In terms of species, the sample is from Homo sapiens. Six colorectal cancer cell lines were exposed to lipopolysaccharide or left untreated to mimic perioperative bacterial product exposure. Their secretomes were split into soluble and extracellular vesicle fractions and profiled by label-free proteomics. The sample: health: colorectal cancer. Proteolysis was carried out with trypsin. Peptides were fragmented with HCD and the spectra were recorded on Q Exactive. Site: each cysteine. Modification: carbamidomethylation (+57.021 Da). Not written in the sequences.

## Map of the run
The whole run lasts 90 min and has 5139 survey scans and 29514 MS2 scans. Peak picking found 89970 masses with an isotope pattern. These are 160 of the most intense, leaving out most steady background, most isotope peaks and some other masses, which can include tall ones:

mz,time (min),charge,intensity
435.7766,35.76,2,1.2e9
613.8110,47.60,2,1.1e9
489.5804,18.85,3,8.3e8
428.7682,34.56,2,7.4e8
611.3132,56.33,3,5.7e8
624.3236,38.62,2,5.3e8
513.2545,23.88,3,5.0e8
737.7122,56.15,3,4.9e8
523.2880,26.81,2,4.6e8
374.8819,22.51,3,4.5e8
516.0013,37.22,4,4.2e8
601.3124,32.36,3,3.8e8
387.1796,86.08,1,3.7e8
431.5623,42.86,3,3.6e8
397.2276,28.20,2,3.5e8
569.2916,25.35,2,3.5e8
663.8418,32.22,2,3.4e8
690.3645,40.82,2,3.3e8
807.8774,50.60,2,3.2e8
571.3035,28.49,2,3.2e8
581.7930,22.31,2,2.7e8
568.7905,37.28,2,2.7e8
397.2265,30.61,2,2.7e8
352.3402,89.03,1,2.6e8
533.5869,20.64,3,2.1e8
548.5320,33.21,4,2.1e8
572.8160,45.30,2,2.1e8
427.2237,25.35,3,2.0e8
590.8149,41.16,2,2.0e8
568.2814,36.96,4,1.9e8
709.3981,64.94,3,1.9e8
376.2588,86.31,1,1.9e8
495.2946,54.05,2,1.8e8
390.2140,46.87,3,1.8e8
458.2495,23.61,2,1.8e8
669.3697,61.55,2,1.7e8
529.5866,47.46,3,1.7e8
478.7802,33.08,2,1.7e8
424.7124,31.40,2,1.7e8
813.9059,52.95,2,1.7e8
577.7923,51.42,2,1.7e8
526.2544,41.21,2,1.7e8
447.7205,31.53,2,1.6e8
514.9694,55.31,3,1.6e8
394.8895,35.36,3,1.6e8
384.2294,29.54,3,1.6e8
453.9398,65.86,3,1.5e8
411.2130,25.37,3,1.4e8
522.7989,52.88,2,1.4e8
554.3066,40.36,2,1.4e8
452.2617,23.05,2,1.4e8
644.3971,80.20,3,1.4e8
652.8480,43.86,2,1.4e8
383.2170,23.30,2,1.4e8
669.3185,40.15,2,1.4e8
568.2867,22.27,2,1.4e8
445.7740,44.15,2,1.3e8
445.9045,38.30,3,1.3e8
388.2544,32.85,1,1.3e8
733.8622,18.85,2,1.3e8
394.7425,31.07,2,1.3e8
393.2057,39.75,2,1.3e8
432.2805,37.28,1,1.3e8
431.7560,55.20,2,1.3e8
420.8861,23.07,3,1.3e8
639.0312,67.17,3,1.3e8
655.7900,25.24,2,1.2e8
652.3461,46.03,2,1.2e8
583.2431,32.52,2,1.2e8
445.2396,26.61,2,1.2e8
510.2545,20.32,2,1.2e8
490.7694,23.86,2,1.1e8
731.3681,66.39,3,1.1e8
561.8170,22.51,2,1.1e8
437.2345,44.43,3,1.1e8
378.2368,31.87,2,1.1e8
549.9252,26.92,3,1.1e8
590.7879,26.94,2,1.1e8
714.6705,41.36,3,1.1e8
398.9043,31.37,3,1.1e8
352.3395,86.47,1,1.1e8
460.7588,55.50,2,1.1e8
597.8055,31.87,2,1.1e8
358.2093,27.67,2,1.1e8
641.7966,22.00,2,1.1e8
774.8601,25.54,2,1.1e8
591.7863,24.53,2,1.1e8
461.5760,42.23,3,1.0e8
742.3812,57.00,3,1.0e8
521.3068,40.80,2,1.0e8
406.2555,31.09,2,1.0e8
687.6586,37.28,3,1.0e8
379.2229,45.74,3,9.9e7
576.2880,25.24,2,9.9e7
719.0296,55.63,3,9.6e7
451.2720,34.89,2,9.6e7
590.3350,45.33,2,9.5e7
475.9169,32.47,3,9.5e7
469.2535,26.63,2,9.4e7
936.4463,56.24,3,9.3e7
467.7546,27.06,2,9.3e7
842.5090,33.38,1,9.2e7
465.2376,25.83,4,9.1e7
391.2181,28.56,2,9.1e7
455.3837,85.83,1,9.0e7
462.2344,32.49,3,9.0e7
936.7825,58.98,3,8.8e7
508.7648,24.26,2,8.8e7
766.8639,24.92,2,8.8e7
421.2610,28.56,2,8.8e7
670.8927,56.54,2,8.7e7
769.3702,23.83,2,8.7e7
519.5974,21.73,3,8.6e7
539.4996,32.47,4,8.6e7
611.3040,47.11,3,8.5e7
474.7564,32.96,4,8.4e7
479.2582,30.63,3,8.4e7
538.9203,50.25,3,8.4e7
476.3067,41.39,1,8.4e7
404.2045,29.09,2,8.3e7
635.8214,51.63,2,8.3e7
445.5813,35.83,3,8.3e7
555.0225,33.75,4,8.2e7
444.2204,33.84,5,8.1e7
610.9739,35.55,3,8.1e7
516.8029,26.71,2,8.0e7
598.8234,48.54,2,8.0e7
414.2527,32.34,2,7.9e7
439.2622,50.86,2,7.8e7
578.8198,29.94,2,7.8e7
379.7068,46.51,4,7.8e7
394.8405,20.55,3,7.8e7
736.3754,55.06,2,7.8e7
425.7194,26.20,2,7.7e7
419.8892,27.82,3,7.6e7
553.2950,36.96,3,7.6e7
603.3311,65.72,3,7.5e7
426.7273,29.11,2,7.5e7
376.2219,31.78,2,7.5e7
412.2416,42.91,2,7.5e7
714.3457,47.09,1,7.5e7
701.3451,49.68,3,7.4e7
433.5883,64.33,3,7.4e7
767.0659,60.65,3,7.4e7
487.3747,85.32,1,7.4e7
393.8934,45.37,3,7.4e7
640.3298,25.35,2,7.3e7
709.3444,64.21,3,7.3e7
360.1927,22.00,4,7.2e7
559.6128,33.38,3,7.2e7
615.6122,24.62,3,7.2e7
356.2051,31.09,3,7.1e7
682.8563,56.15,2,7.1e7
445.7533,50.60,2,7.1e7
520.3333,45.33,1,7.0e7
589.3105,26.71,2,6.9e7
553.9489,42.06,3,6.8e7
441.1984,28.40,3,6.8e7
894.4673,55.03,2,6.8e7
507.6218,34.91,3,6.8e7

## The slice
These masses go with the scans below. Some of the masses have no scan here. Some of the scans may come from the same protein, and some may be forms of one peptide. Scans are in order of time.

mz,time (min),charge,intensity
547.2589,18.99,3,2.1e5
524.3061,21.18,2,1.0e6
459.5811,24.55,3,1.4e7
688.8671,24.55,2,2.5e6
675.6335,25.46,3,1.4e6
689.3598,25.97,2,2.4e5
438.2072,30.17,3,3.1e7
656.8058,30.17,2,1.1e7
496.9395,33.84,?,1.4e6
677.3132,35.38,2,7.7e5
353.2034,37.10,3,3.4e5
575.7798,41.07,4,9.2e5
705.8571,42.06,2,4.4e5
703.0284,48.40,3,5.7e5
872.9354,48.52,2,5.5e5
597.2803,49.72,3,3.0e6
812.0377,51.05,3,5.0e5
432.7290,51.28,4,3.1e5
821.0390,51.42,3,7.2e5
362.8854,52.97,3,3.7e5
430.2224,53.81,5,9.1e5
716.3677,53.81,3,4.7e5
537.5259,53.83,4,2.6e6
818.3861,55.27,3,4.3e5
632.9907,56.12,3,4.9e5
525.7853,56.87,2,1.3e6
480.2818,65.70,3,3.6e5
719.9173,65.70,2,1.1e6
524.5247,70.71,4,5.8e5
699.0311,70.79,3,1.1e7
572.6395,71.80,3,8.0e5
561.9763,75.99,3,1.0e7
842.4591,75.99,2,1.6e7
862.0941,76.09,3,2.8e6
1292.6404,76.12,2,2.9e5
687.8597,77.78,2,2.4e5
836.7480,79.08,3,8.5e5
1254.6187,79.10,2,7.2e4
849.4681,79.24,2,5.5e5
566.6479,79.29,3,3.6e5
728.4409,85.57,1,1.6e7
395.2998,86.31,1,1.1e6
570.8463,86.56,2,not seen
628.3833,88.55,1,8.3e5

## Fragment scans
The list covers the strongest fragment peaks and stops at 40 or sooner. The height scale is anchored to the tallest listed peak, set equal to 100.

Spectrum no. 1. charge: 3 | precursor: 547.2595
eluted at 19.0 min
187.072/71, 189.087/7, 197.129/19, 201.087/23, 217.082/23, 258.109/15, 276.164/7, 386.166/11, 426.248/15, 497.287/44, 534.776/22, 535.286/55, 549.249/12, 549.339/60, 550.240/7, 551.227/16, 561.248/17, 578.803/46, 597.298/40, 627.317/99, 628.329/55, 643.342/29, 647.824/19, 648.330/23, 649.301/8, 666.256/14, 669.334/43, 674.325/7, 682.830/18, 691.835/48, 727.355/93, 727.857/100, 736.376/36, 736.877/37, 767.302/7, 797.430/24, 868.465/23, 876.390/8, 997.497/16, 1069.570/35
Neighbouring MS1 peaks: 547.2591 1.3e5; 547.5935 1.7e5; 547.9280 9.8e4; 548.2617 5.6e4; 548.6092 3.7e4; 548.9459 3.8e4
Interpreted peaks: b2 187.072; EA internal 201.087; b3 258.109; AEGQ internal 386.166; y4 426.248; y5 497.287; y11²⁺ 534.776; y13²⁺ 627.317; y7 669.334; y14-H2O²⁺ 682.830; y14²⁺ 691.835; y15²⁺ 727.355; y15²⁺ isotope 727.857; y8 797.430; y9 868.465
Rank 1: GEAEGQAEAKGDAPGPR
Chance of being right: 0.99
Other possibilities: none close
Source protein: Cell growth regulator with EF hand domain protein 1 (CGREF1, Q99674)

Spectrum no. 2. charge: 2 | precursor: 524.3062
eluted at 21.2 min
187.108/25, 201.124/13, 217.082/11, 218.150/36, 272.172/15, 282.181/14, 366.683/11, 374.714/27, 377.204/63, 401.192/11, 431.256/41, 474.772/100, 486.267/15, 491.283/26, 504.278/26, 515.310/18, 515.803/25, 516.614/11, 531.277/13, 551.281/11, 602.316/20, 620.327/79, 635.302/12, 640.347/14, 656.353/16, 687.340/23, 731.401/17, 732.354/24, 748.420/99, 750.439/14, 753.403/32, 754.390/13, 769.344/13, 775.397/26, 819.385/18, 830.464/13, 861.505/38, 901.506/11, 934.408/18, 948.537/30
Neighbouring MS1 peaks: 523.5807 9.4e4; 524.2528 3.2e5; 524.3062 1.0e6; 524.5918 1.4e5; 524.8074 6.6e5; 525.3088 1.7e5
Interpreted peaks: b2 187.108; y2-NH3 201.124; ES internal 217.082; y2 218.150; b3-H2O 282.181; y7²⁺ 374.714; y8²⁺ 431.256; y9²⁺ 474.772; y5 491.283; y6-H2O 602.316; y6 620.327; b7 731.401; y7 748.420; b8 830.464; y8 861.505; b9 901.506; y9 948.537
Rank 1: VSIKESSVAK
Chance of being right: 0.99
Other possibilities: none close
Source protein: MOB-like protein phocein (MOB4, Q9Y3A3)

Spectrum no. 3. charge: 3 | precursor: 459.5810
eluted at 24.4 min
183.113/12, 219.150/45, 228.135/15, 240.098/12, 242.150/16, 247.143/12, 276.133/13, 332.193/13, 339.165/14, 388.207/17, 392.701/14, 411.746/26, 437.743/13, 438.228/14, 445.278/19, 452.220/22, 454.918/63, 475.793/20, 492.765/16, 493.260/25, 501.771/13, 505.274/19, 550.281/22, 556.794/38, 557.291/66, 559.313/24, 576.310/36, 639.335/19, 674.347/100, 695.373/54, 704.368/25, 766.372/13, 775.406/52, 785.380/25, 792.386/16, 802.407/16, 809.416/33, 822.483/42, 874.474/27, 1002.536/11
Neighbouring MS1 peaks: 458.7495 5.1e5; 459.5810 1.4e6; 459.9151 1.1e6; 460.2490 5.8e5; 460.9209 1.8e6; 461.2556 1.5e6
Interpreted peaks: a2 219.150; QV internal 228.135; b2 247.143; FQ internal 276.133; y7²⁺ 388.207; y8²⁺ 437.743; y9-H2O²⁺ 492.765; y9-NH3²⁺ 493.260; y9²⁺ 501.771; y4 505.274; y10-H2O²⁺ 556.794; y10-NH3²⁺ 557.291; y5 576.310; y11²⁺ 639.335; y6 704.368; y7 775.406; y8 874.474; y9 1002.536
Rank 1: VFQQVAQASKDR
Chance of being right: 0.99
Other possibilities: none close
Source protein: Plasminogen activator inhibitor 1 (SERPINE1, P05121)

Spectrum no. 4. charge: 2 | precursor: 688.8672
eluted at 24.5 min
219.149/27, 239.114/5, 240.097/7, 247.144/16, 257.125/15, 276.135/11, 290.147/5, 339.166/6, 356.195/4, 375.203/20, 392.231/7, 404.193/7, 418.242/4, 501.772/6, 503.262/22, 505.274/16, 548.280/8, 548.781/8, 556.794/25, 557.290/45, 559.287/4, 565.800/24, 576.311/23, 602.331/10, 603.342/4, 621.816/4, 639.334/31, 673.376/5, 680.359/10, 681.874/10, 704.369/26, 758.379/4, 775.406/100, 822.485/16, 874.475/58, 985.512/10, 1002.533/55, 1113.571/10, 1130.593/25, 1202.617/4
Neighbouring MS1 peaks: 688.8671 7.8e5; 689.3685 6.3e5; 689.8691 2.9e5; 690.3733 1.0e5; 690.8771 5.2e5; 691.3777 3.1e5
The same neutral mass as scan 3, at another charge and at about the same time. Recurring here: scan 3's y4, y5, y6, y7, y8, y9, y9²⁺ and y11²⁺.
Interpreted peaks: a2 219.149; b2 247.144; QQ internal 257.125; FQ internal 276.135; y2 290.147; QQV internal 356.195; b3 375.203; FQQ internal 404.193; y3 418.242; y9²⁺ 501.772; b4 503.262; y4 505.274; y10-H2O²⁺ 556.794; y10-NH3²⁺ 557.290; y5-NH3 559.287; y10²⁺ 565.800; y5 576.311; b5 602.331; y11²⁺ 639.334; parent-NH3²⁺ 680.359; y6 704.369; y7-NH3 758.379; y7 775.406; y8 874.475; y9-NH3 985.512; y9 1002.533; y10-NH3 1113.571; y10 1130.593; b11 1202.617
Rank 1: VFQQVAQASKDR
Chance of being right: 0.99
Other possibilities: none close
Source protein: Plasminogen activator inhibitor 1 (SERPINE1, P05121)

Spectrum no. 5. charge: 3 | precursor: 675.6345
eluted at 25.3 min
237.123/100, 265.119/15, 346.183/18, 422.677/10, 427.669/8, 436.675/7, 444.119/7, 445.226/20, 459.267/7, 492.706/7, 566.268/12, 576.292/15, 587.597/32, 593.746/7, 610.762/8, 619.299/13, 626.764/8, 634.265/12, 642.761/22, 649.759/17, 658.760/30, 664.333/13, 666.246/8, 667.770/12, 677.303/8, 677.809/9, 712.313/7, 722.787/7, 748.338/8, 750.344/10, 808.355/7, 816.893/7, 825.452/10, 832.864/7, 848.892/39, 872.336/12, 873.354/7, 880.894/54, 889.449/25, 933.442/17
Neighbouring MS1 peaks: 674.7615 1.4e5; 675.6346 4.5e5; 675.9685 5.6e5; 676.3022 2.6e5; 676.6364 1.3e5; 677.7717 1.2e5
Interpreted peaks: a2 237.123; b2 265.119; y8²⁺ 445.226; y16³⁺ 587.597; y6 664.333; y8-CH4SO 825.452; y16-CH4SO²⁺ 848.892; y16²⁺ 880.894; y8 889.449
Rank 1: TYPGVM(ox)HSSCPQEM(ox)AAVK
Chance of being right: 0.60
Other possibilities: none of these (0.40)
Source protein: Acyl-protein thioesterase 2 (LYPLA2, O95372), if the peptide is right

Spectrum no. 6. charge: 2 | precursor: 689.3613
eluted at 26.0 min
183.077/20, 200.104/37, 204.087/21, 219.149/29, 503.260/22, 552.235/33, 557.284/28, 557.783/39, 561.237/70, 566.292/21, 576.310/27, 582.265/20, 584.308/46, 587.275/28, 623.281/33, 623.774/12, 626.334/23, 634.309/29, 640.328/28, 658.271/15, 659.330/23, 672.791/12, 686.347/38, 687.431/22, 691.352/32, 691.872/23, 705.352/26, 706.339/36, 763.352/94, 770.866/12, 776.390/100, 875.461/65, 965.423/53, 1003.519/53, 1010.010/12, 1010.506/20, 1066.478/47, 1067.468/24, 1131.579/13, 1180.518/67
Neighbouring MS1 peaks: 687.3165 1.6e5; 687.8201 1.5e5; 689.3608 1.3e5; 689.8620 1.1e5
Against scan 3, the neutral mass is about 0.99 Da heavier. The peaks in common include scan 3's y5. Moved by the same mass: scan 3's y6 to 705.352, y7 to 776.390, y8 to 875.461, y9 to 1003.519.
Interpreted peaks: a2 219.149; b4 503.260; y10-H2O²⁺ 557.284; y10-NH3²⁺ 557.783; y10²⁺ 566.292; y5 576.310; y6 705.352; y7 776.390; y8 875.461; y9 1003.519; y10 1131.579
Rank 1: VFQQVAQ(deam)ASKDR
Chance of being right: 0.99
Other possibilities: none close
Source protein: Plasminogen activator inhibitor 1 (SERPINE1, P05121)

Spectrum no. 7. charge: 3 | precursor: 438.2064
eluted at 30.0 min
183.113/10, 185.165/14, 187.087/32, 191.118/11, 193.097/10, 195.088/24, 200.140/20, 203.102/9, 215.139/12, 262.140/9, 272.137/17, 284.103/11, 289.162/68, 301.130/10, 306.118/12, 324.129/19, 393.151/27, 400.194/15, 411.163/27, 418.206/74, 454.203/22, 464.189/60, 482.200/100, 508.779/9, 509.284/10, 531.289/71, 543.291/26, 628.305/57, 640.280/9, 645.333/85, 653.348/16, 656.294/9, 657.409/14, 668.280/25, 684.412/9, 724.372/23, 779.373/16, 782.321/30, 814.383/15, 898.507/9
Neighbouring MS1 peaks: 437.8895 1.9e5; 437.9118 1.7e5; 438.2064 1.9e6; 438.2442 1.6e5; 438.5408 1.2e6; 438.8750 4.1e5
Interpreted peaks: b2 195.088; y2-NH3 272.137; y2 289.162; WN internal 301.130; b3-H2O 306.118; b3 324.129; b4-H2O 393.151; y3-H2O 400.194; b4 411.163; y3 418.206; a5 454.203; b5-H2O 464.189; b5 482.200; y4 531.289; y5-NH3 628.305; a6 640.280; y5 645.333; b6 668.280; b7 782.321; y6-NH3 814.383
Rank 1: HGESAWNLENR
Chance of being right: 0.99
Other possibilities: none close
Source protein: Phosphoglycerate mutase 1 (PGAM1, P18669)

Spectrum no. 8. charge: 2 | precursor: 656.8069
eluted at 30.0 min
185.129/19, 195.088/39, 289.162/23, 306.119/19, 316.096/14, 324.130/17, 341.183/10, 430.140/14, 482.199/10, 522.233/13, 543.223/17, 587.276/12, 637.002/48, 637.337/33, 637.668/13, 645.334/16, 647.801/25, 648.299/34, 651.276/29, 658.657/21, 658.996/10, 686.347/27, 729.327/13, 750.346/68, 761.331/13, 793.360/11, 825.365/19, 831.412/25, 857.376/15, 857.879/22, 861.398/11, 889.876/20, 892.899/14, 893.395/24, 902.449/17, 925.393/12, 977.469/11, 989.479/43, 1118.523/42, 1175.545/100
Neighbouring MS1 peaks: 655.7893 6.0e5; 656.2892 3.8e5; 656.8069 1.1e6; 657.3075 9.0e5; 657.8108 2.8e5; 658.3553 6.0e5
Same neutral mass as scan 7, in a different charge state and at about the same time. Shared peaks include scan 7's b2, b3, b5, y2 and y5.
Interpreted peaks: b2 195.088; y2 289.162; b3-H2O 306.119; b3 324.130; b5 482.199; y5 645.334; parent-H2O²⁺ 647.801; parent-H2O²⁺ isotope 648.299; y6 831.412; y7 902.449; y8 989.479; y9 1118.523; y10 1175.545
Rank 1: HGESAWNLENR
Chance of being right: 0.99
Other possibilities: none close
Source protein: Phosphoglycerate mutase 1 (PGAM1, P18669)

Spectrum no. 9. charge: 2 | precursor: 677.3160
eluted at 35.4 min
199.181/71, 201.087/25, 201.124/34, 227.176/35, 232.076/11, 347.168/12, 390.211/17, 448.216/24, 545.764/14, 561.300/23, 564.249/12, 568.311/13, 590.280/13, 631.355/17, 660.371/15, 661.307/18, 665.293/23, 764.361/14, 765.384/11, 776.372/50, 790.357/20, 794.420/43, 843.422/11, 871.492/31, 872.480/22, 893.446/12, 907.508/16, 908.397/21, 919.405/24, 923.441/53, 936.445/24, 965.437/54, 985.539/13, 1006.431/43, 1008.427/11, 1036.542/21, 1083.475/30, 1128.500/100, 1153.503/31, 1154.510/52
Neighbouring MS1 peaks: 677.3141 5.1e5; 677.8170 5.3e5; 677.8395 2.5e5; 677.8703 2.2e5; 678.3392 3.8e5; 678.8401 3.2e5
Interpreted peaks: b2 201.124; y5 590.280; y6 661.307; b7 764.361; y7 790.357; y8 919.405; y9 1006.431; y10 1153.503
Rank 1: SLFSEEAANEEK
Chance of being right: 0.99
Other possibilities: none close
Source protein: Steroid receptor RNA activator 1 (SRA1, Q9HD15)

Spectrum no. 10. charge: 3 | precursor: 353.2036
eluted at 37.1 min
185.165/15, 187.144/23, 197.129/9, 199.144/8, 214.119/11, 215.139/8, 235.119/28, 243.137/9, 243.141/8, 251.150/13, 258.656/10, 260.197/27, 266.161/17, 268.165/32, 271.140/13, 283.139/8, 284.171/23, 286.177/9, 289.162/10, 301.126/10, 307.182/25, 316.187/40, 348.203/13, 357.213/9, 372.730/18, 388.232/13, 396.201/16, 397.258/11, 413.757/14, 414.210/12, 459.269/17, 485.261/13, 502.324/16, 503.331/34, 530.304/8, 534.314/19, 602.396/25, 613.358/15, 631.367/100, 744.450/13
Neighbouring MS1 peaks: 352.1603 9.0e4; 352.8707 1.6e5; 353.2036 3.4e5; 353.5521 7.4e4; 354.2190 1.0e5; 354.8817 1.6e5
Interpreted peaks: y2 289.162; b2 301.126; y8³⁺ 307.182; y3 388.232; b3-H2O 396.201; b3 414.210; y4 459.269; y5 530.304
Rank 1: HYLLAAVNR via the M+1 peak
Chance of being right: 0.90
Other possibilities: none close
Source protein: Tetratricopeptide repeat protein 9C (TTC9C, Q8N5M4)

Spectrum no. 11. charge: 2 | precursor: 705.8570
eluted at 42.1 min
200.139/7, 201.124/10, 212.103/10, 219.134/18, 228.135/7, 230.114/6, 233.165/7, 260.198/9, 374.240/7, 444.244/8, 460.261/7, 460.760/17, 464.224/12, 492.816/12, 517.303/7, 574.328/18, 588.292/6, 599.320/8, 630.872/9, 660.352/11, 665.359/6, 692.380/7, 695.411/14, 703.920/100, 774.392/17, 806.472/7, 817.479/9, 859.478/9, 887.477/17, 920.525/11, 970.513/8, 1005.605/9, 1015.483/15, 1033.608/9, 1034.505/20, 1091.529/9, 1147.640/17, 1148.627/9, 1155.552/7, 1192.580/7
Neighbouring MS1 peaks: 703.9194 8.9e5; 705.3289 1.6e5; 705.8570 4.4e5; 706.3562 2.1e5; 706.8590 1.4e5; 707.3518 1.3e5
Interpreted peaks: y2-H2O 201.124; y2 219.134; b8²⁺ 444.244; b4 464.224; b6 660.352; b7 774.392; a8 859.478; b8 887.477; b9-CH4SO 970.513; b9 1034.505; b10 1091.529; b11 1192.580
Rank 1: YSGRPVNLM(ox)GTSL
Chance of being right: 0.99
Other possibilities: none close
Source protein: CDK5 regulatory subunit-associated protein 3 (CDK5RAP3, Q96JB5)

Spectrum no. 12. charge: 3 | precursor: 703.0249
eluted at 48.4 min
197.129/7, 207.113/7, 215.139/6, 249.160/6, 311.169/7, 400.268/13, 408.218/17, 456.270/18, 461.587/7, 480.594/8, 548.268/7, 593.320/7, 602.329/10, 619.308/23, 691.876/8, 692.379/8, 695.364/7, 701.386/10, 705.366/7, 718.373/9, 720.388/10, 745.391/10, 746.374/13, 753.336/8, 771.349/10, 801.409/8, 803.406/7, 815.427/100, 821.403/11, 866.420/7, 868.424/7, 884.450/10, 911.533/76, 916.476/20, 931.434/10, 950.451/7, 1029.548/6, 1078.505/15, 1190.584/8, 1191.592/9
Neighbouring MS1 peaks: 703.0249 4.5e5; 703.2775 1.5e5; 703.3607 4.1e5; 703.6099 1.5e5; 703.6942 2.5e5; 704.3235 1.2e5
Interpreted peaks: PV internal 197.129; a2 207.113; LT internal 215.139; y7²⁺ 408.218; y4 548.268; y5 619.308; y6 718.373; b7-H2O 803.406; y7 815.427; b7 821.403; y8 916.476; b8 950.451; y9 1029.548; b9 1078.505; b10 1191.592
Rank 1: AYKSELEEQLTPVAE(me)ETR
Chance of being right: 0.20
Other possibilities: AYKSELEEQLTPVAEE(me)TR (0.20); none of these (0.60)
Source protein: Apolipoprotein E (APOE, P02649), if the peptide is right

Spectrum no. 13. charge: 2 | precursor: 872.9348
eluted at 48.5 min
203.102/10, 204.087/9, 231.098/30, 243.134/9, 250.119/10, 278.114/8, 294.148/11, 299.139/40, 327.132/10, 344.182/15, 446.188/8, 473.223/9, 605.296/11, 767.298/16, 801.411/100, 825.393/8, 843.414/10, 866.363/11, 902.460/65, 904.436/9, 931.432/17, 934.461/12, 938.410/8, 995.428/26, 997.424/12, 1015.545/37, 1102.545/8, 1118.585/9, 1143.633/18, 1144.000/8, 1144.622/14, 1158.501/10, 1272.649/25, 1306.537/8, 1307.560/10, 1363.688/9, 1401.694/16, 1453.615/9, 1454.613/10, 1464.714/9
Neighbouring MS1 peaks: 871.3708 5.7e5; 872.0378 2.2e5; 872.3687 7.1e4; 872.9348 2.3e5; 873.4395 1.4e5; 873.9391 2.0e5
Interpreted peaks: a2 203.102; b2 231.098; LE internal 243.134; b3 344.182; b4 473.223; y5 605.296; y7 801.411; b7-H2O 825.393; b7 843.414; y8 902.460; y9 1015.545; y11 1272.649; y12 1401.694
Rank 1: SE(me)LEEQLTPVAEETR
Chance of being right: 0.90
Other possibilities: none close
Source protein: Apolipoprotein E (APOE, P02649)

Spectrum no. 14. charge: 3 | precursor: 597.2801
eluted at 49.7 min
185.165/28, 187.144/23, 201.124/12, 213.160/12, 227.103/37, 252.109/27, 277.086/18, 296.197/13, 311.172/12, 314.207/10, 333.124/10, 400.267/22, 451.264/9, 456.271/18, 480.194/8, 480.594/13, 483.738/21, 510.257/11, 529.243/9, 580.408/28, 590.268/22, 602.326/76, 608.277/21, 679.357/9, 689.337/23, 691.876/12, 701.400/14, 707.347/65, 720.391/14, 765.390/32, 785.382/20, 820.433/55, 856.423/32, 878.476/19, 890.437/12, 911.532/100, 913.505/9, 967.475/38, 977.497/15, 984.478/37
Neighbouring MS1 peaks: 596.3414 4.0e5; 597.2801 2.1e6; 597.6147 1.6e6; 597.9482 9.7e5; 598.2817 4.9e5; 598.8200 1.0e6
Interpreted peaks: y2-H2O 227.103; b2 252.109; M(ox)GQ internal 333.124; FM(ox)GQ internal 480.194; b6-H2O 590.268; b6 608.277; a7 679.357; b7-H2O 689.337; b7 707.347; b8 820.433
Rank 1: HNPTGTVLFM(ox)GQVM(ox)EP
Chance of being right: 0.90
Other possibilities: none close
Source protein: Plasminogen activator inhibitor 1 (SERPINE1, P05121)
Likely co-fragmented peptide: LSILYPATTGR (2+, m/z 596.34): b2 201.124; b3 314.207; y6 602.326; y7 765.390; y8 878.476

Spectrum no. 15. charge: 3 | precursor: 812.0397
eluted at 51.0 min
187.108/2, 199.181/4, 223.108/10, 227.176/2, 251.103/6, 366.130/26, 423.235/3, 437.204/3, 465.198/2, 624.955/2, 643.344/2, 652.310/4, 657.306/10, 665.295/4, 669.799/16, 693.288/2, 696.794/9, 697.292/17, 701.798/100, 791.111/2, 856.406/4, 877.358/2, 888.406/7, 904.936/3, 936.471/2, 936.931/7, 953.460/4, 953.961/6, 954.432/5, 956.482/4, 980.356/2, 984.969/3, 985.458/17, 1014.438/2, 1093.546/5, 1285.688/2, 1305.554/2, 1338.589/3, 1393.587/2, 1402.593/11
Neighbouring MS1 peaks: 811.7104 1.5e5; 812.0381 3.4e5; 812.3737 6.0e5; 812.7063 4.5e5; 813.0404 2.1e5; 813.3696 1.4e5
Interpreted peaks: a2 223.108; b2 251.103; b3 366.130; a4 437.204; b4 465.198; PPPPM(ox)E internal 665.295; y15-CH4SO²⁺ 856.406; y15²⁺ 888.406; y16-CH4SO²⁺ 904.936; y16²⁺ 936.931; y17-CH4SO²⁺ 953.460; y17-CH4SO²⁺ isotope 953.961; y8 956.482; y17²⁺ 985.458; y9 1093.546
Rank 1: SYDVPPPPM(ox)EPDHPFYSN(deam)ISK
Chance of being right: 0.65
Other possibilities: none of these (0.35)
Source protein: Phosphoglycerate mutase 1 (PGAM1, P18669) (or a close relative), if the peptide is right

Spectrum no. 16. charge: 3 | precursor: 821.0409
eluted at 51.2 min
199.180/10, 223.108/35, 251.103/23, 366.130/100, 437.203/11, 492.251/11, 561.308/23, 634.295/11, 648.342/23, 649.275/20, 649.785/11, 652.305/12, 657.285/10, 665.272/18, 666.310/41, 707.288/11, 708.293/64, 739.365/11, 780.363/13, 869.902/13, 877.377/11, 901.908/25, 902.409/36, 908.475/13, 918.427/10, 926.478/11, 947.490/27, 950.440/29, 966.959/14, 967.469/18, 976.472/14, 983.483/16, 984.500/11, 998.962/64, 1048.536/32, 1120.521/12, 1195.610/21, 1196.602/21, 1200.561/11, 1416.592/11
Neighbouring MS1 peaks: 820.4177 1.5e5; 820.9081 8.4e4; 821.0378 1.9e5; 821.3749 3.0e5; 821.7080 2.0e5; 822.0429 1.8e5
Interpreted peaks: a2 223.108; b2 251.103; b3 366.130; y8²⁺ 492.251; y6 739.365; y15²⁺ 901.908; y15²⁺ isotope 902.409; y16²⁺ 950.440; y17-CH4SO²⁺ 966.959; y17-CH4SO²⁺ isotope 967.469; y8 983.483; y17²⁺ 998.962
Rank 1: SYDVPPPPM(ox)EPDHPFYS(fo)NISK
Chance of being right: 0.20
Other possibilities: SYDVPPPPM(ox)EPDHPFYSNIS(fo)K (0.20); none of these (0.60)
Source protein: Phosphoglycerate mutase 1 (PGAM1, P18669) (or a close relative), if the peptide is right

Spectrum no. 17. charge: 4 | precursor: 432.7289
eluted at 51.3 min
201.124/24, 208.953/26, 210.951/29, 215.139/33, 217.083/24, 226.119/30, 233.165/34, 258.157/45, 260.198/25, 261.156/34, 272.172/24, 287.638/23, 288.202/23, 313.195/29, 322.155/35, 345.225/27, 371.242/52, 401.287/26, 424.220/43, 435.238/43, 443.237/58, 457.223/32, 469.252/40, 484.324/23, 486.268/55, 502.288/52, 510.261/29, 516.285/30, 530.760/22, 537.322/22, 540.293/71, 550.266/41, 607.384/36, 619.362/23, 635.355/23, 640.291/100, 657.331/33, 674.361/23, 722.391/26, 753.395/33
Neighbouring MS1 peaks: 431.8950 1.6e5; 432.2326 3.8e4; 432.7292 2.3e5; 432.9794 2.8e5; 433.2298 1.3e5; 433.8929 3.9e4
Interpreted peaks: b2 258.157; y2 322.155; y3-CH4SO 371.242; y3 435.238; b4 443.237; y4-CH4SO 486.268; b9²⁺ 516.285; y4 550.266; b6 657.331
Rank 1: TRANVDKVFFDLM(ox)R
Chance of being right: 0.99
Other possibilities: none close
Source protein: Ras-related protein Ral-A (RALA, P11233) (or a close relative)

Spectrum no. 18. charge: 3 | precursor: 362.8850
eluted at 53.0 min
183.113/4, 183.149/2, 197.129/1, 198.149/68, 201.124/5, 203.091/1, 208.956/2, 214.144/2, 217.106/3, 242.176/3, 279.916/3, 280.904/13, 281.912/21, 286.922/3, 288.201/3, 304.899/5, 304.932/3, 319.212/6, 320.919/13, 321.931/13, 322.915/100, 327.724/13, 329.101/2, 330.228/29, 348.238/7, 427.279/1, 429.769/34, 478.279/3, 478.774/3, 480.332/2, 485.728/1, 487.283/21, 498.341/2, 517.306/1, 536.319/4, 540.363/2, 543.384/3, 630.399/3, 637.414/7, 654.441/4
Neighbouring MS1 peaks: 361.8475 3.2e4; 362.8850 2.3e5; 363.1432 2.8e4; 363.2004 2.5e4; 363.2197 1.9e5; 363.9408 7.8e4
Interpreted peaks: a2 201.124; y3-NH3²⁺ 214.144; y5-NH3²⁺ 319.212; y5²⁺ 327.724; y3-NH3 427.279; y7²⁺ 429.769; y8-H2O²⁺ 478.279; y8-NH3²⁺ 478.774; PLLR internal 480.332; y8²⁺ 487.283; y4-NH3 540.363; y5-NH3 637.414; y5 654.441
Rank 1: LDGFPLLRR
Chance of being right: 0.90
Other possibilities: none close
Source protein: U2 small nuclear ribonucleoprotein A' (SNRPA1, P09661)

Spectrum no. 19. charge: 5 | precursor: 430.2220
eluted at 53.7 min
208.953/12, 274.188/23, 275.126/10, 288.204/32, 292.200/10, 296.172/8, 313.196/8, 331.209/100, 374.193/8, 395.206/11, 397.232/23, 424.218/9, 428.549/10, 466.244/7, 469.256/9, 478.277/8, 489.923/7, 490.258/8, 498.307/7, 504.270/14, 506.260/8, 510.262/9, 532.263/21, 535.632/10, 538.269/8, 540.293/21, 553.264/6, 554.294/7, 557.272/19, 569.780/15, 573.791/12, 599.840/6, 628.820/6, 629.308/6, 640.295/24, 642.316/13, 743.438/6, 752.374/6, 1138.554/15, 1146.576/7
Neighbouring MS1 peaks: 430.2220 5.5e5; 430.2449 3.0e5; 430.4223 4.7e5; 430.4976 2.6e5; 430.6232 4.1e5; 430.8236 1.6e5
Interpreted peaks: y2 274.188; HH internal 275.126; y3-H2O 313.196; y3 331.209; VHH internal 374.193; b4 395.206; y8-NH3²⁺ 424.218; b12³⁺ 428.549; b13³⁺ 466.244; y4 478.277; b14³⁺ 489.923; b14³⁺ isotope 490.258; a5 504.270; b5 532.263; b10²⁺ 538.269; b16³⁺ 557.272; b11²⁺ 573.791; b6 629.308; b12²⁺ 642.316; b11 1146.576
Rank 1: SAVHHPPSYVAHLASDFGVR
Chance of being right: 0.99
Other possibilities: none close
Source protein: Plasminogen activator inhibitor 1 (SERPINE1, P05121)

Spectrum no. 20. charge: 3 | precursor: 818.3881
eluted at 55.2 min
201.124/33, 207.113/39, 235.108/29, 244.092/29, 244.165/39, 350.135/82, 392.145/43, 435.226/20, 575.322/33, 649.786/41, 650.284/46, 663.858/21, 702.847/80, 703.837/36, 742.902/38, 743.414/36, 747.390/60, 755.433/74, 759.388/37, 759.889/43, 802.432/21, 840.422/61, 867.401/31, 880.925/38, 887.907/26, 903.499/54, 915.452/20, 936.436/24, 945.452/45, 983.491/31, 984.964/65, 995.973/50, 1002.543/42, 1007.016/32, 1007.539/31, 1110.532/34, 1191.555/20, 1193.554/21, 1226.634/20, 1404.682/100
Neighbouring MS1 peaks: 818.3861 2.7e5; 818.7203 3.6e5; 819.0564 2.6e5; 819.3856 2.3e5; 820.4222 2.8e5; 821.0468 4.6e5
Interpreted peaks: a2 207.113; b2 235.108; b3 350.135; y5 575.322; y12²⁺ 702.847; y13²⁺ 759.388; y13²⁺ isotope 759.889; y15²⁺ 880.925; y16-H2O²⁺ 936.436; y16²⁺ 945.452; y17²⁺ 995.973; y12 1404.682
Rank 1: YADLTEDQLPSCES(fo)LKDTIAR
Chance of being right: 0.20
Other possibilities: YADLTEDQLPS(fo)CESLKDTIAR (0.15); none of these (0.65)
Source protein: Phosphoglycerate mutase 1 (PGAM1, P18669), if the peptide is right

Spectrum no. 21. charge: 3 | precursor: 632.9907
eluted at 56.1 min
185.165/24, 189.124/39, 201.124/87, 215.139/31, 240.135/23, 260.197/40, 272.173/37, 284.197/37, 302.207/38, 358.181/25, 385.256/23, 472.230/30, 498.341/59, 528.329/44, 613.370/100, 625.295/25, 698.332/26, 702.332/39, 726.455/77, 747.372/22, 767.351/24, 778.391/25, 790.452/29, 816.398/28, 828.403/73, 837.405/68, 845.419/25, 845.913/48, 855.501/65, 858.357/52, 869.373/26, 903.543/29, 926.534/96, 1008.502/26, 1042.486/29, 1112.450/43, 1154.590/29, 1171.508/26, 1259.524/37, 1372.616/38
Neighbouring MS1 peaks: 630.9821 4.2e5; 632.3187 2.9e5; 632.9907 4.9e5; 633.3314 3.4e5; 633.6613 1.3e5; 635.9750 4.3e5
Interpreted peaks: a2 185.165; y2 272.173; y3 385.256; y4 498.341; y5 613.370; b6 698.332; y6 726.455; y7 855.501; b7 858.357; y8 926.534; b9 1042.486
Rank 1: VIHNSM(ox)CIAEIDLIPR
Chance of being right: 0.90
Other possibilities: none close
Source protein: TGF-beta receptor type-1 (TGFBR1, P36897)

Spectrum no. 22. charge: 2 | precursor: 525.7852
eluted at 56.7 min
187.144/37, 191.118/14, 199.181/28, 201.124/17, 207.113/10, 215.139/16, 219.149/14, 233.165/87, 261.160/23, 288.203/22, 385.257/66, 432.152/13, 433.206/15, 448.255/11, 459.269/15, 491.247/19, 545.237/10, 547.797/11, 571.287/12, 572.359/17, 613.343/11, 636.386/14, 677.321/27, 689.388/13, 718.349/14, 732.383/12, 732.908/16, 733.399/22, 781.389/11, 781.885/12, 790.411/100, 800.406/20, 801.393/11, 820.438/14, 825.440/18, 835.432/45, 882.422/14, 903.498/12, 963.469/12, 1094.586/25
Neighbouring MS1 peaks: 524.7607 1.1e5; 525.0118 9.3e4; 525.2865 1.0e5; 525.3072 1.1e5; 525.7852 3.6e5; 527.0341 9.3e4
Interpreted peaks: a2 233.165; b2 261.160; NDW(ox) internal 432.152; y3 448.255; INDW(ox) internal 545.237; y5 677.321; y6 790.411; y7 903.498
Rank 1: FIINDW(ox)VK
Chance of being right: 0.75
Other possibilities: none of these (0.25)
Source protein: Plasminogen activator inhibitor 1 (SERPINE1, P05121), if the peptide is right

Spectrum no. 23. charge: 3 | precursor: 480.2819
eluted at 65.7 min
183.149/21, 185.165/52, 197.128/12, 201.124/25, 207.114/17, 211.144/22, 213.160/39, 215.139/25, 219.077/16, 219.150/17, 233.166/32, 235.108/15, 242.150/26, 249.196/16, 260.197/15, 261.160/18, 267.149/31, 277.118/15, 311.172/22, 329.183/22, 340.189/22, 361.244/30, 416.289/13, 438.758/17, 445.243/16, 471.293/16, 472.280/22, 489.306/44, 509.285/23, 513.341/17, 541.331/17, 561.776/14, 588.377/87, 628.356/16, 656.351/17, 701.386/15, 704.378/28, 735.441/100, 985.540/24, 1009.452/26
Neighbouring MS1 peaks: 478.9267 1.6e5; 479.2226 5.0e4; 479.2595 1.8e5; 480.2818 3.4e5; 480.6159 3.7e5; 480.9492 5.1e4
Interpreted peaks: a2 185.165; TL-H2O internal 197.128; b2 213.160; TL internal 215.139; IQ internal 242.150; y2 260.197; IQS-H2O internal 311.172; IQS internal 329.183; y3 361.244; y4-H2O 471.293; y4-NH3 472.280; y4 489.306; a5 513.341; b5 541.331; y5 588.377; y6 735.441; y8 985.540
Rank 1: LVIQSYFVQTLK
Chance of being right: 0.99
Other possibilities: none close
Source protein: Intraflagellar transport protein 25 homolog (IFT25, Q9Y547)

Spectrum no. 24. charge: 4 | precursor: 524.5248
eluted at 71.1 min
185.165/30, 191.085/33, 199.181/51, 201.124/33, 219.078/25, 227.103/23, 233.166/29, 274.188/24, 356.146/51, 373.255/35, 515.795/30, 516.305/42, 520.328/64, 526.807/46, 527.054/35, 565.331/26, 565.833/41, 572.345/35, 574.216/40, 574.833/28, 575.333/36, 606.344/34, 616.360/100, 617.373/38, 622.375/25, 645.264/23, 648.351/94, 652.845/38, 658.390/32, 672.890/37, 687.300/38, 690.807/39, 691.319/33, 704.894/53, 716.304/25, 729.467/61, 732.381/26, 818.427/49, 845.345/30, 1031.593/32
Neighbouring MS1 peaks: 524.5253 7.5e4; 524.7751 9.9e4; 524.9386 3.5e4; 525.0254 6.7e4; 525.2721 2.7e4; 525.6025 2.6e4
Interpreted peaks: a2 191.085; b2 219.078; y2 274.188; PEE internal 356.146; y3 373.255; y4 520.328; y9-H2O²⁺ 565.833; b5 574.216; y9²⁺ 574.833; y9²⁺ isotope 575.333; y10²⁺ 648.351; y11-CH4SO²⁺ 672.890; b6 687.300; y11²⁺ 704.894
Rank 1: M(ox)APEEIIM(ox)DRPFLFVVR
Chance of being right: 0.99
Other possibilities: none close
Source protein: Plasminogen activator inhibitor 1 (SERPINE1, P05121)

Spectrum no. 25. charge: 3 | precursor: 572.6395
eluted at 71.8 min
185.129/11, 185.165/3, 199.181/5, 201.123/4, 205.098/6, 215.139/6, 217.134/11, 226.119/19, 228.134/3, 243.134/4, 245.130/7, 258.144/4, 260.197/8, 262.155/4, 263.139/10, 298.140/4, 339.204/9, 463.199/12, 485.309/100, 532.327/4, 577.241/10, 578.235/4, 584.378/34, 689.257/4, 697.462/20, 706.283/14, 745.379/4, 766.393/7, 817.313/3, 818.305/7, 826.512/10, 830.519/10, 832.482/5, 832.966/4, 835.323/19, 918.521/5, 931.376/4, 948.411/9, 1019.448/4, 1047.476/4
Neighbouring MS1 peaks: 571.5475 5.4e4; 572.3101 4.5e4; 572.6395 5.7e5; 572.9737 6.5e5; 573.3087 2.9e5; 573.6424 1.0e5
Interpreted peaks: b2 185.129; EI-CO internal 215.139; PF-CO internal 217.134; PQ internal 226.119; EI internal 243.134; PF internal 245.130; y2 260.197; PQI internal 339.204; PFW(diox) internal 463.199; y4 485.309; PFW(diox)N internal 577.241; y5 584.378; y6 697.462; PFW(diox)NE internal 706.283; y12²⁺ 766.393; y7 826.512; PFW(diox)NEE internal 835.323; b8 1019.448
Rank 1: ALPFW(diox)NEEIVPQIK
Chance of being right: 0.35
Other possibilities: none of these (0.65)
Source protein: Phosphoglycerate mutase 1 (PGAM1, P18669) (or a close relative), if the peptide is right

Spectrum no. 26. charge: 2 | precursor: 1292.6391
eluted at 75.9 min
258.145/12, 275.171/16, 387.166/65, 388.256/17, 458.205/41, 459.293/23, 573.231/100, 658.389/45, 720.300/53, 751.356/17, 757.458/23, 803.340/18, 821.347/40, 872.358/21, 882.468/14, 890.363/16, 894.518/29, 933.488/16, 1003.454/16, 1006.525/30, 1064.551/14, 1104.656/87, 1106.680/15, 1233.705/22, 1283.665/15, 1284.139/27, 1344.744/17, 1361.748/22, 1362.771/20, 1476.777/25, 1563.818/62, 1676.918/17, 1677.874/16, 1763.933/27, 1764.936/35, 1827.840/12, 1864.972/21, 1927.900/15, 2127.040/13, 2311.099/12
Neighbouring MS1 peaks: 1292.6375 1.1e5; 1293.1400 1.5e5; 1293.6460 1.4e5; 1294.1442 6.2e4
Interpreted peaks: y2-NH3 258.145; y2 275.171; b3 387.166; y3 388.256; b4 458.205; y4 459.293; b5 573.231; y6 658.389; b6 720.300; y7 757.458; b7-H2O 803.340; b7 821.347; y16²⁺ 882.468; b8-H2O 890.363; y8 894.518; b9-H2O 1003.454; y18²⁺ 1006.525; y10 1104.656; y11 1233.705; parent-NH3²⁺ 1284.139; y12-NH3 1344.744; y12 1361.748; y13 1476.777; y14 1563.818; y15 1676.918; y16 1763.933; y16 isotope 1764.936; b16 1827.840; y17 1864.972
Rank 1: (pyro)-QFQADFTSLSDQEPLHVAQALQK
Chance of being right: 0.99
Other possibilities: none close
Source protein: Plasminogen activator inhibitor 1 (SERPINE1, P05121)

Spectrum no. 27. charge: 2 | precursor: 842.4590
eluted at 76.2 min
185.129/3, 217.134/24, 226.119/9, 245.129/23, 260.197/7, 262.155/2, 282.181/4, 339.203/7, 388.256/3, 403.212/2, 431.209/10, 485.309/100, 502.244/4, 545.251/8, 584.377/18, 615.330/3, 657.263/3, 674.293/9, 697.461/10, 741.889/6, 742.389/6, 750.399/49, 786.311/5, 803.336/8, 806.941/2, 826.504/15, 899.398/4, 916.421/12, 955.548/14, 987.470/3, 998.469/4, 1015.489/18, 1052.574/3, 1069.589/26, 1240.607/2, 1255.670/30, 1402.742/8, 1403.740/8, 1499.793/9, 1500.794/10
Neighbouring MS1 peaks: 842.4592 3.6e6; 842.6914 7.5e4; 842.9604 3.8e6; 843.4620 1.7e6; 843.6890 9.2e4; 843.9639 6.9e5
Interpreted peaks: b2 185.129; PF-CO internal 217.134; PQ internal 226.119; PF internal 245.129; y2 260.197; b3 282.181; PQI internal 339.203; y3 388.256; PFW internal 431.209; y4 485.309; PFWN internal 545.251; y5 584.377; b5 615.330; PFWNE internal 674.293; y6 697.461; y12-NH3²⁺ 741.889; y12-NH3²⁺ isotope 742.389; y12²⁺ 750.399; PFWNEE internal 803.336; y13²⁺ 806.941; y7 826.504; y8 955.548; y9 1069.589; y10 1255.670; y11 1402.742; y11 isotope 1403.740; y12 1499.793; y12 isotope 1500.794
Rank 1: ALPFWNEEIVPQIK
Chance of being right: 0.99
Other possibilities: none close
Source protein: Phosphoglycerate mutase 1 (PGAM1, P18669) (or a close relative)

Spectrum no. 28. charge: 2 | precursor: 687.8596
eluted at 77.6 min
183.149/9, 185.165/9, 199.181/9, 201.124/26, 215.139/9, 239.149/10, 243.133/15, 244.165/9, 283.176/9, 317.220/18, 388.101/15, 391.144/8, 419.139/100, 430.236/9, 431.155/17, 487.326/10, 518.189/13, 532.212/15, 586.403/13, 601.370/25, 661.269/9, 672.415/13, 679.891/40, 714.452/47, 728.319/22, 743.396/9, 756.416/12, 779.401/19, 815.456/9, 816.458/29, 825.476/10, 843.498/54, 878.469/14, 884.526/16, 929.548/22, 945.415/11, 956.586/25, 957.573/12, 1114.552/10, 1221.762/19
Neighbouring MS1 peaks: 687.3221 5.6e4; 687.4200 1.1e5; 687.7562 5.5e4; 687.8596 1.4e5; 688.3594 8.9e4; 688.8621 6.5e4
Interpreted peaks: LE-CO internal 215.139; LE internal 243.133; y3 317.220; a3 391.144; b3 419.139; y5 487.326; y6 601.370; b5 661.269; y7 714.452; y8-H2O 825.476; y8 843.498; b8 945.415; y9 956.586
Rank 1: (pyro)-QFCLELNGLAVK
Chance of being right: 0.99
Other possibilities: none close
Source protein: MOB-like protein phocein (MOB4, Q9Y3A3)

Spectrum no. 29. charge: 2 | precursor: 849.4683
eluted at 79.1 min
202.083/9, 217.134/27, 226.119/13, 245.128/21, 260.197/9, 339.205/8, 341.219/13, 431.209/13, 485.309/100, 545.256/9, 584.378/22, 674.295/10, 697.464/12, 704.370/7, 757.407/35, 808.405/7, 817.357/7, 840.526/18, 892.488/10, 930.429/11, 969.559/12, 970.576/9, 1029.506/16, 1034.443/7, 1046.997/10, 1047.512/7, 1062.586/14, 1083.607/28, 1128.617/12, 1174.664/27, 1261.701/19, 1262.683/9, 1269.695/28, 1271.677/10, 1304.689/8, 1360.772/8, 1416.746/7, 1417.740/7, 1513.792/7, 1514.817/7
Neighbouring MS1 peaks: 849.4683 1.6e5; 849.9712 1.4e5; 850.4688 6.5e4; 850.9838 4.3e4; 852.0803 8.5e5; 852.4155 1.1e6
Compared with scan 27, the neutral mass is about 14.02 Da heavier. The peaks in common include scan 27's y2, y4, y5 and y6. Shifted by that mass: that scan's y7 to 840.526, y8 to 969.559, y9 to 1083.607, y10 to 1269.695, y11 to 1416.746.
Interpreted peaks: PF-CO internal 217.134; PQ internal 226.119; PF internal 245.128; y2 260.197; PQI internal 339.205; PFW internal 431.209; y4 485.309; PFWN internal 545.256; y5 584.378; PFWNE internal 674.295; y6 697.464; y12²⁺ 757.407; PFWNEE(me) internal 817.357; y7 840.526; y8 969.559; y9 1083.607; y10 1269.695; y11 1416.746; y11 isotope 1417.740; y12 1513.792
Rank 1: ALPFWNEE(me)IVPQIK
Chance of being right: 0.85
Other possibilities: none of these (0.15)
Source protein: Phosphoglycerate mutase 1 (PGAM1, P18669) (or a close relative)

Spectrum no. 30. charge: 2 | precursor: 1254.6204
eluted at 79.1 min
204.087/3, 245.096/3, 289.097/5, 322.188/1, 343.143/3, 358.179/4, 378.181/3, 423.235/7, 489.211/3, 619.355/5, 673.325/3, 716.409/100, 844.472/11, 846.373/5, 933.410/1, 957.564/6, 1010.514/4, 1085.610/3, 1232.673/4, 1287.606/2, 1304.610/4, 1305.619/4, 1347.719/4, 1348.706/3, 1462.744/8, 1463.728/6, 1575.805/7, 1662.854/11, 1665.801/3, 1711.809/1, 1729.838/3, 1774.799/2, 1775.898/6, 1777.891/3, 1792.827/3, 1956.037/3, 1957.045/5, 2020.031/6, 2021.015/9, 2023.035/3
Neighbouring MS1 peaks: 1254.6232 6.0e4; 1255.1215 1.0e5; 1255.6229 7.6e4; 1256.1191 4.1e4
Interpreted peaks: PM(ox) internal 245.096; CQ internal 289.097; y2 322.188; b3-H2O 343.143; PM(ox)L internal 358.179; y3 423.235; b4 489.211; y5 619.355; PM(ox)LSLD internal 673.325; y6 716.409; y7 844.472; b7 846.373; b8 933.410; y8 957.564; y17²⁺ 1010.514; y9 1085.610; y10 1232.673; y11 1347.719; y12 1462.744; y13 1575.805; y14 1662.854; b15-H2O 1774.799; y15 1775.898; b15 1792.827; y17 2020.031
Rank 1: LSCQPM(ox)LSLDDFQLQPPVTFR
Chance of being right: 0.99
Other possibilities: none close
Source protein: Nucleoplasmin-3 (NPM3, O75607)

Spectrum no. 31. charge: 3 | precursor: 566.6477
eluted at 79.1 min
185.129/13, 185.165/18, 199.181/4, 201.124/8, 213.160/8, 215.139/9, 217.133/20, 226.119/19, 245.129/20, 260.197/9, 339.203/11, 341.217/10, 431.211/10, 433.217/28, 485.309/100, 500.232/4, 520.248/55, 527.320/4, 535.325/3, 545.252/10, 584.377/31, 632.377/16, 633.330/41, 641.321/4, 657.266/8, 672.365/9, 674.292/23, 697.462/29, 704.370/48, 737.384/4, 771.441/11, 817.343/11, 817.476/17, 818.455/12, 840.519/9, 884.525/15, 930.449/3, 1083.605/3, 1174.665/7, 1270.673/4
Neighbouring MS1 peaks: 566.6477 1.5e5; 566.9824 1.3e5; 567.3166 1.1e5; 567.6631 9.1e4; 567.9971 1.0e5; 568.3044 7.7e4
Same neutral mass as scan 29, at another charge and at about the same time. The peaks in common include that scan's y2, y4, y5, y6, y7 and y9.
Interpreted peaks: b2 185.129; y2 260.197; PQI internal 339.203; PFW internal 431.211; y4 485.309; NEE(me)I internal 500.232; PFWN internal 545.252; y5 584.377; PFWNE internal 674.292; y6 697.462; y7 840.519; y9 1083.605
Rank 1: ALPFWNEE(me)IVPQIK
Chance of being right: 0.85
Other possibilities: none of these (0.15)
Source protein: Phosphoglycerate mutase 1 (PGAM1, P18669) (or a close relative)

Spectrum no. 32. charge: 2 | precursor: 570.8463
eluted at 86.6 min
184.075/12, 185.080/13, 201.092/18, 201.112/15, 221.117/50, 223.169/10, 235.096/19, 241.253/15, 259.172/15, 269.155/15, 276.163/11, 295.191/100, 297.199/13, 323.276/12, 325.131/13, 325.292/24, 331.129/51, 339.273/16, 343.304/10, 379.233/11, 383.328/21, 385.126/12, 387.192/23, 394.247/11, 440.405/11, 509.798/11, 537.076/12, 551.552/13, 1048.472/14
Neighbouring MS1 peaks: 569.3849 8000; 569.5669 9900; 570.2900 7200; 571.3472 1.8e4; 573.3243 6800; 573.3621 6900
Interpreted peaks: nothing assigned
Rank 1: not identified

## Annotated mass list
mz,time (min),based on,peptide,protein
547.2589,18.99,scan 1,GEAEGQAEAKGDAPGPR,CGREF1
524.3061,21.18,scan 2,VSIKESSVAK,MOB4
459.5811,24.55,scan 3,VFQQVAQASKDR,SERPINE1
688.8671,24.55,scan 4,VFQQVAQASKDR,SERPINE1
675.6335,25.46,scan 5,TYPGVM(ox)HSSCPQEM(ox)AAVK (uncertain),"LYPLA2, if the peptide is right"
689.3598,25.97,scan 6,VFQQVAQ(deam)ASKDR,SERPINE1
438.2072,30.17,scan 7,HGESAWNLENR,PGAM1
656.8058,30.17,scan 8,HGESAWNLENR,PGAM1
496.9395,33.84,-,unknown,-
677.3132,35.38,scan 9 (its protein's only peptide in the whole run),SLFSEEAANEEK,SRA1 (rests on one peptide)
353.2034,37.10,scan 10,HYLLAAVNR via the M+1 peak,TTC9C
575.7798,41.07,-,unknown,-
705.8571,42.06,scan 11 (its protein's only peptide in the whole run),YSGRPVNLM(ox)GTSL,CDK5RAP3 (rests on one peptide)
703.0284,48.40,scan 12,AYKSELEEQLTPVAE(me)ETR (only a guess),"APOE, if the peptide is right"
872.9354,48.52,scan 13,SE(me)LEEQLTPVAEETR,APOE
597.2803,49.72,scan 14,HNPTGTVLFM(ox)GQVM(ox)EP,SERPINE1
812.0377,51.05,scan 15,SYDVPPPPM(ox)EPDHPFYSN(deam)ISK (uncertain),"PGAM1 (or a close relative), if the peptide is right"
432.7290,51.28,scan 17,TRANVDKVFFDLM(ox)R,RALA (or a close relative)
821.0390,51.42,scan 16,SYDVPPPPM(ox)EPDHPFYS(fo)NISK (only a guess),"PGAM1 (or a close relative), if the peptide is right"
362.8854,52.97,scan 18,LDGFPLLRR,SNRPA1
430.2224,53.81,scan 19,SAVHHPPSYVAHLASDFGVR,SERPINE1
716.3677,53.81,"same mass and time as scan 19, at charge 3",SAVHHPPSYVAHLASDFGVR,SERPINE1
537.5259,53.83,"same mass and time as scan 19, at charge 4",SAVHHPPSYVAHLASDFGVR,SERPINE1
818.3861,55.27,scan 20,YADLTEDQLPSCES(fo)LKDTIAR (only a guess),"PGAM1, if the peptide is right"
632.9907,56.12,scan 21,VIHNSM(ox)CIAEIDLIPR,TGFBR1
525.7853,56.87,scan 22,FIINDW(ox)VK (uncertain),"SERPINE1, if the peptide is right"
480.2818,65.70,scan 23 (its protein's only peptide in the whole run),LVIQSYFVQTLK,IFT25 (rests on one peptide)
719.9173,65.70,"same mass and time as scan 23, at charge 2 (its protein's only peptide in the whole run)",LVIQSYFVQTLK,IFT25 (rests on one peptide)
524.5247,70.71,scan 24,M(ox)APEEIIM(ox)DRPFLFVVR,SERPINE1
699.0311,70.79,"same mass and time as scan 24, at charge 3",M(ox)APEEIIM(ox)DRPFLFVVR,SERPINE1
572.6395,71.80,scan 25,ALPFW(diox)NEEIVPQIK (only a guess),"PGAM1 (or a close relative), if the peptide is right"
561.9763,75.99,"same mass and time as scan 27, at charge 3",ALPFWNEEIVPQIK,PGAM1 (or a close relative)
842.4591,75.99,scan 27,ALPFWNEEIVPQIK,PGAM1 (or a close relative)
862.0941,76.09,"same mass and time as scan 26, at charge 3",(pyro)-QFQADFTSLSDQEPLHVAQALQK,SERPINE1
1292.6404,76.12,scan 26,(pyro)-QFQADFTSLSDQEPLHVAQALQK,SERPINE1
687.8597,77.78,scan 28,(pyro)-QFCLELNGLAVK,MOB4
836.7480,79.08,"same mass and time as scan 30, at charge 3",LSCQPM(ox)LSLDDFQLQPPVTFR,NPM3
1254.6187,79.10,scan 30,LSCQPM(ox)LSLDDFQLQPPVTFR,NPM3
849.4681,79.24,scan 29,ALPFWNEE(me)IVPQIK,PGAM1 (or a close relative)
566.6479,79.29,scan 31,ALPFWNEE(me)IVPQIK,PGAM1 (or a close relative)
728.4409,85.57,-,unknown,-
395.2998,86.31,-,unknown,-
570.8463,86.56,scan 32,unknown,-
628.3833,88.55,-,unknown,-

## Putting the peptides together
- Scans 2 and 28: 2 peptides of MOB-like protein phocein (MOB4, Q9Y3A3). These scans cover residues 76-87 and 146-155 of its 225 residues.
- Scans 3, 4, 6, 14, 19, 24 and 26: 5 peptides of Plasminogen activator inhibitor 1 (SERPINE1, P05121). These scans cover residues 22-53, 324-346 and 370-402 of its 402 residues. Scan 22 may belong here too.
- Scans 7, 8, 27, 29 and 31: 2 peptides of Phosphoglycerate mutase 1 (PGAM1, P18669). These scans cover residues 11-21 and 163-176 of its 254 residues. 1 of the peptides could also come from a close relative. Scans 15, 16, 20 and 25 may belong here too.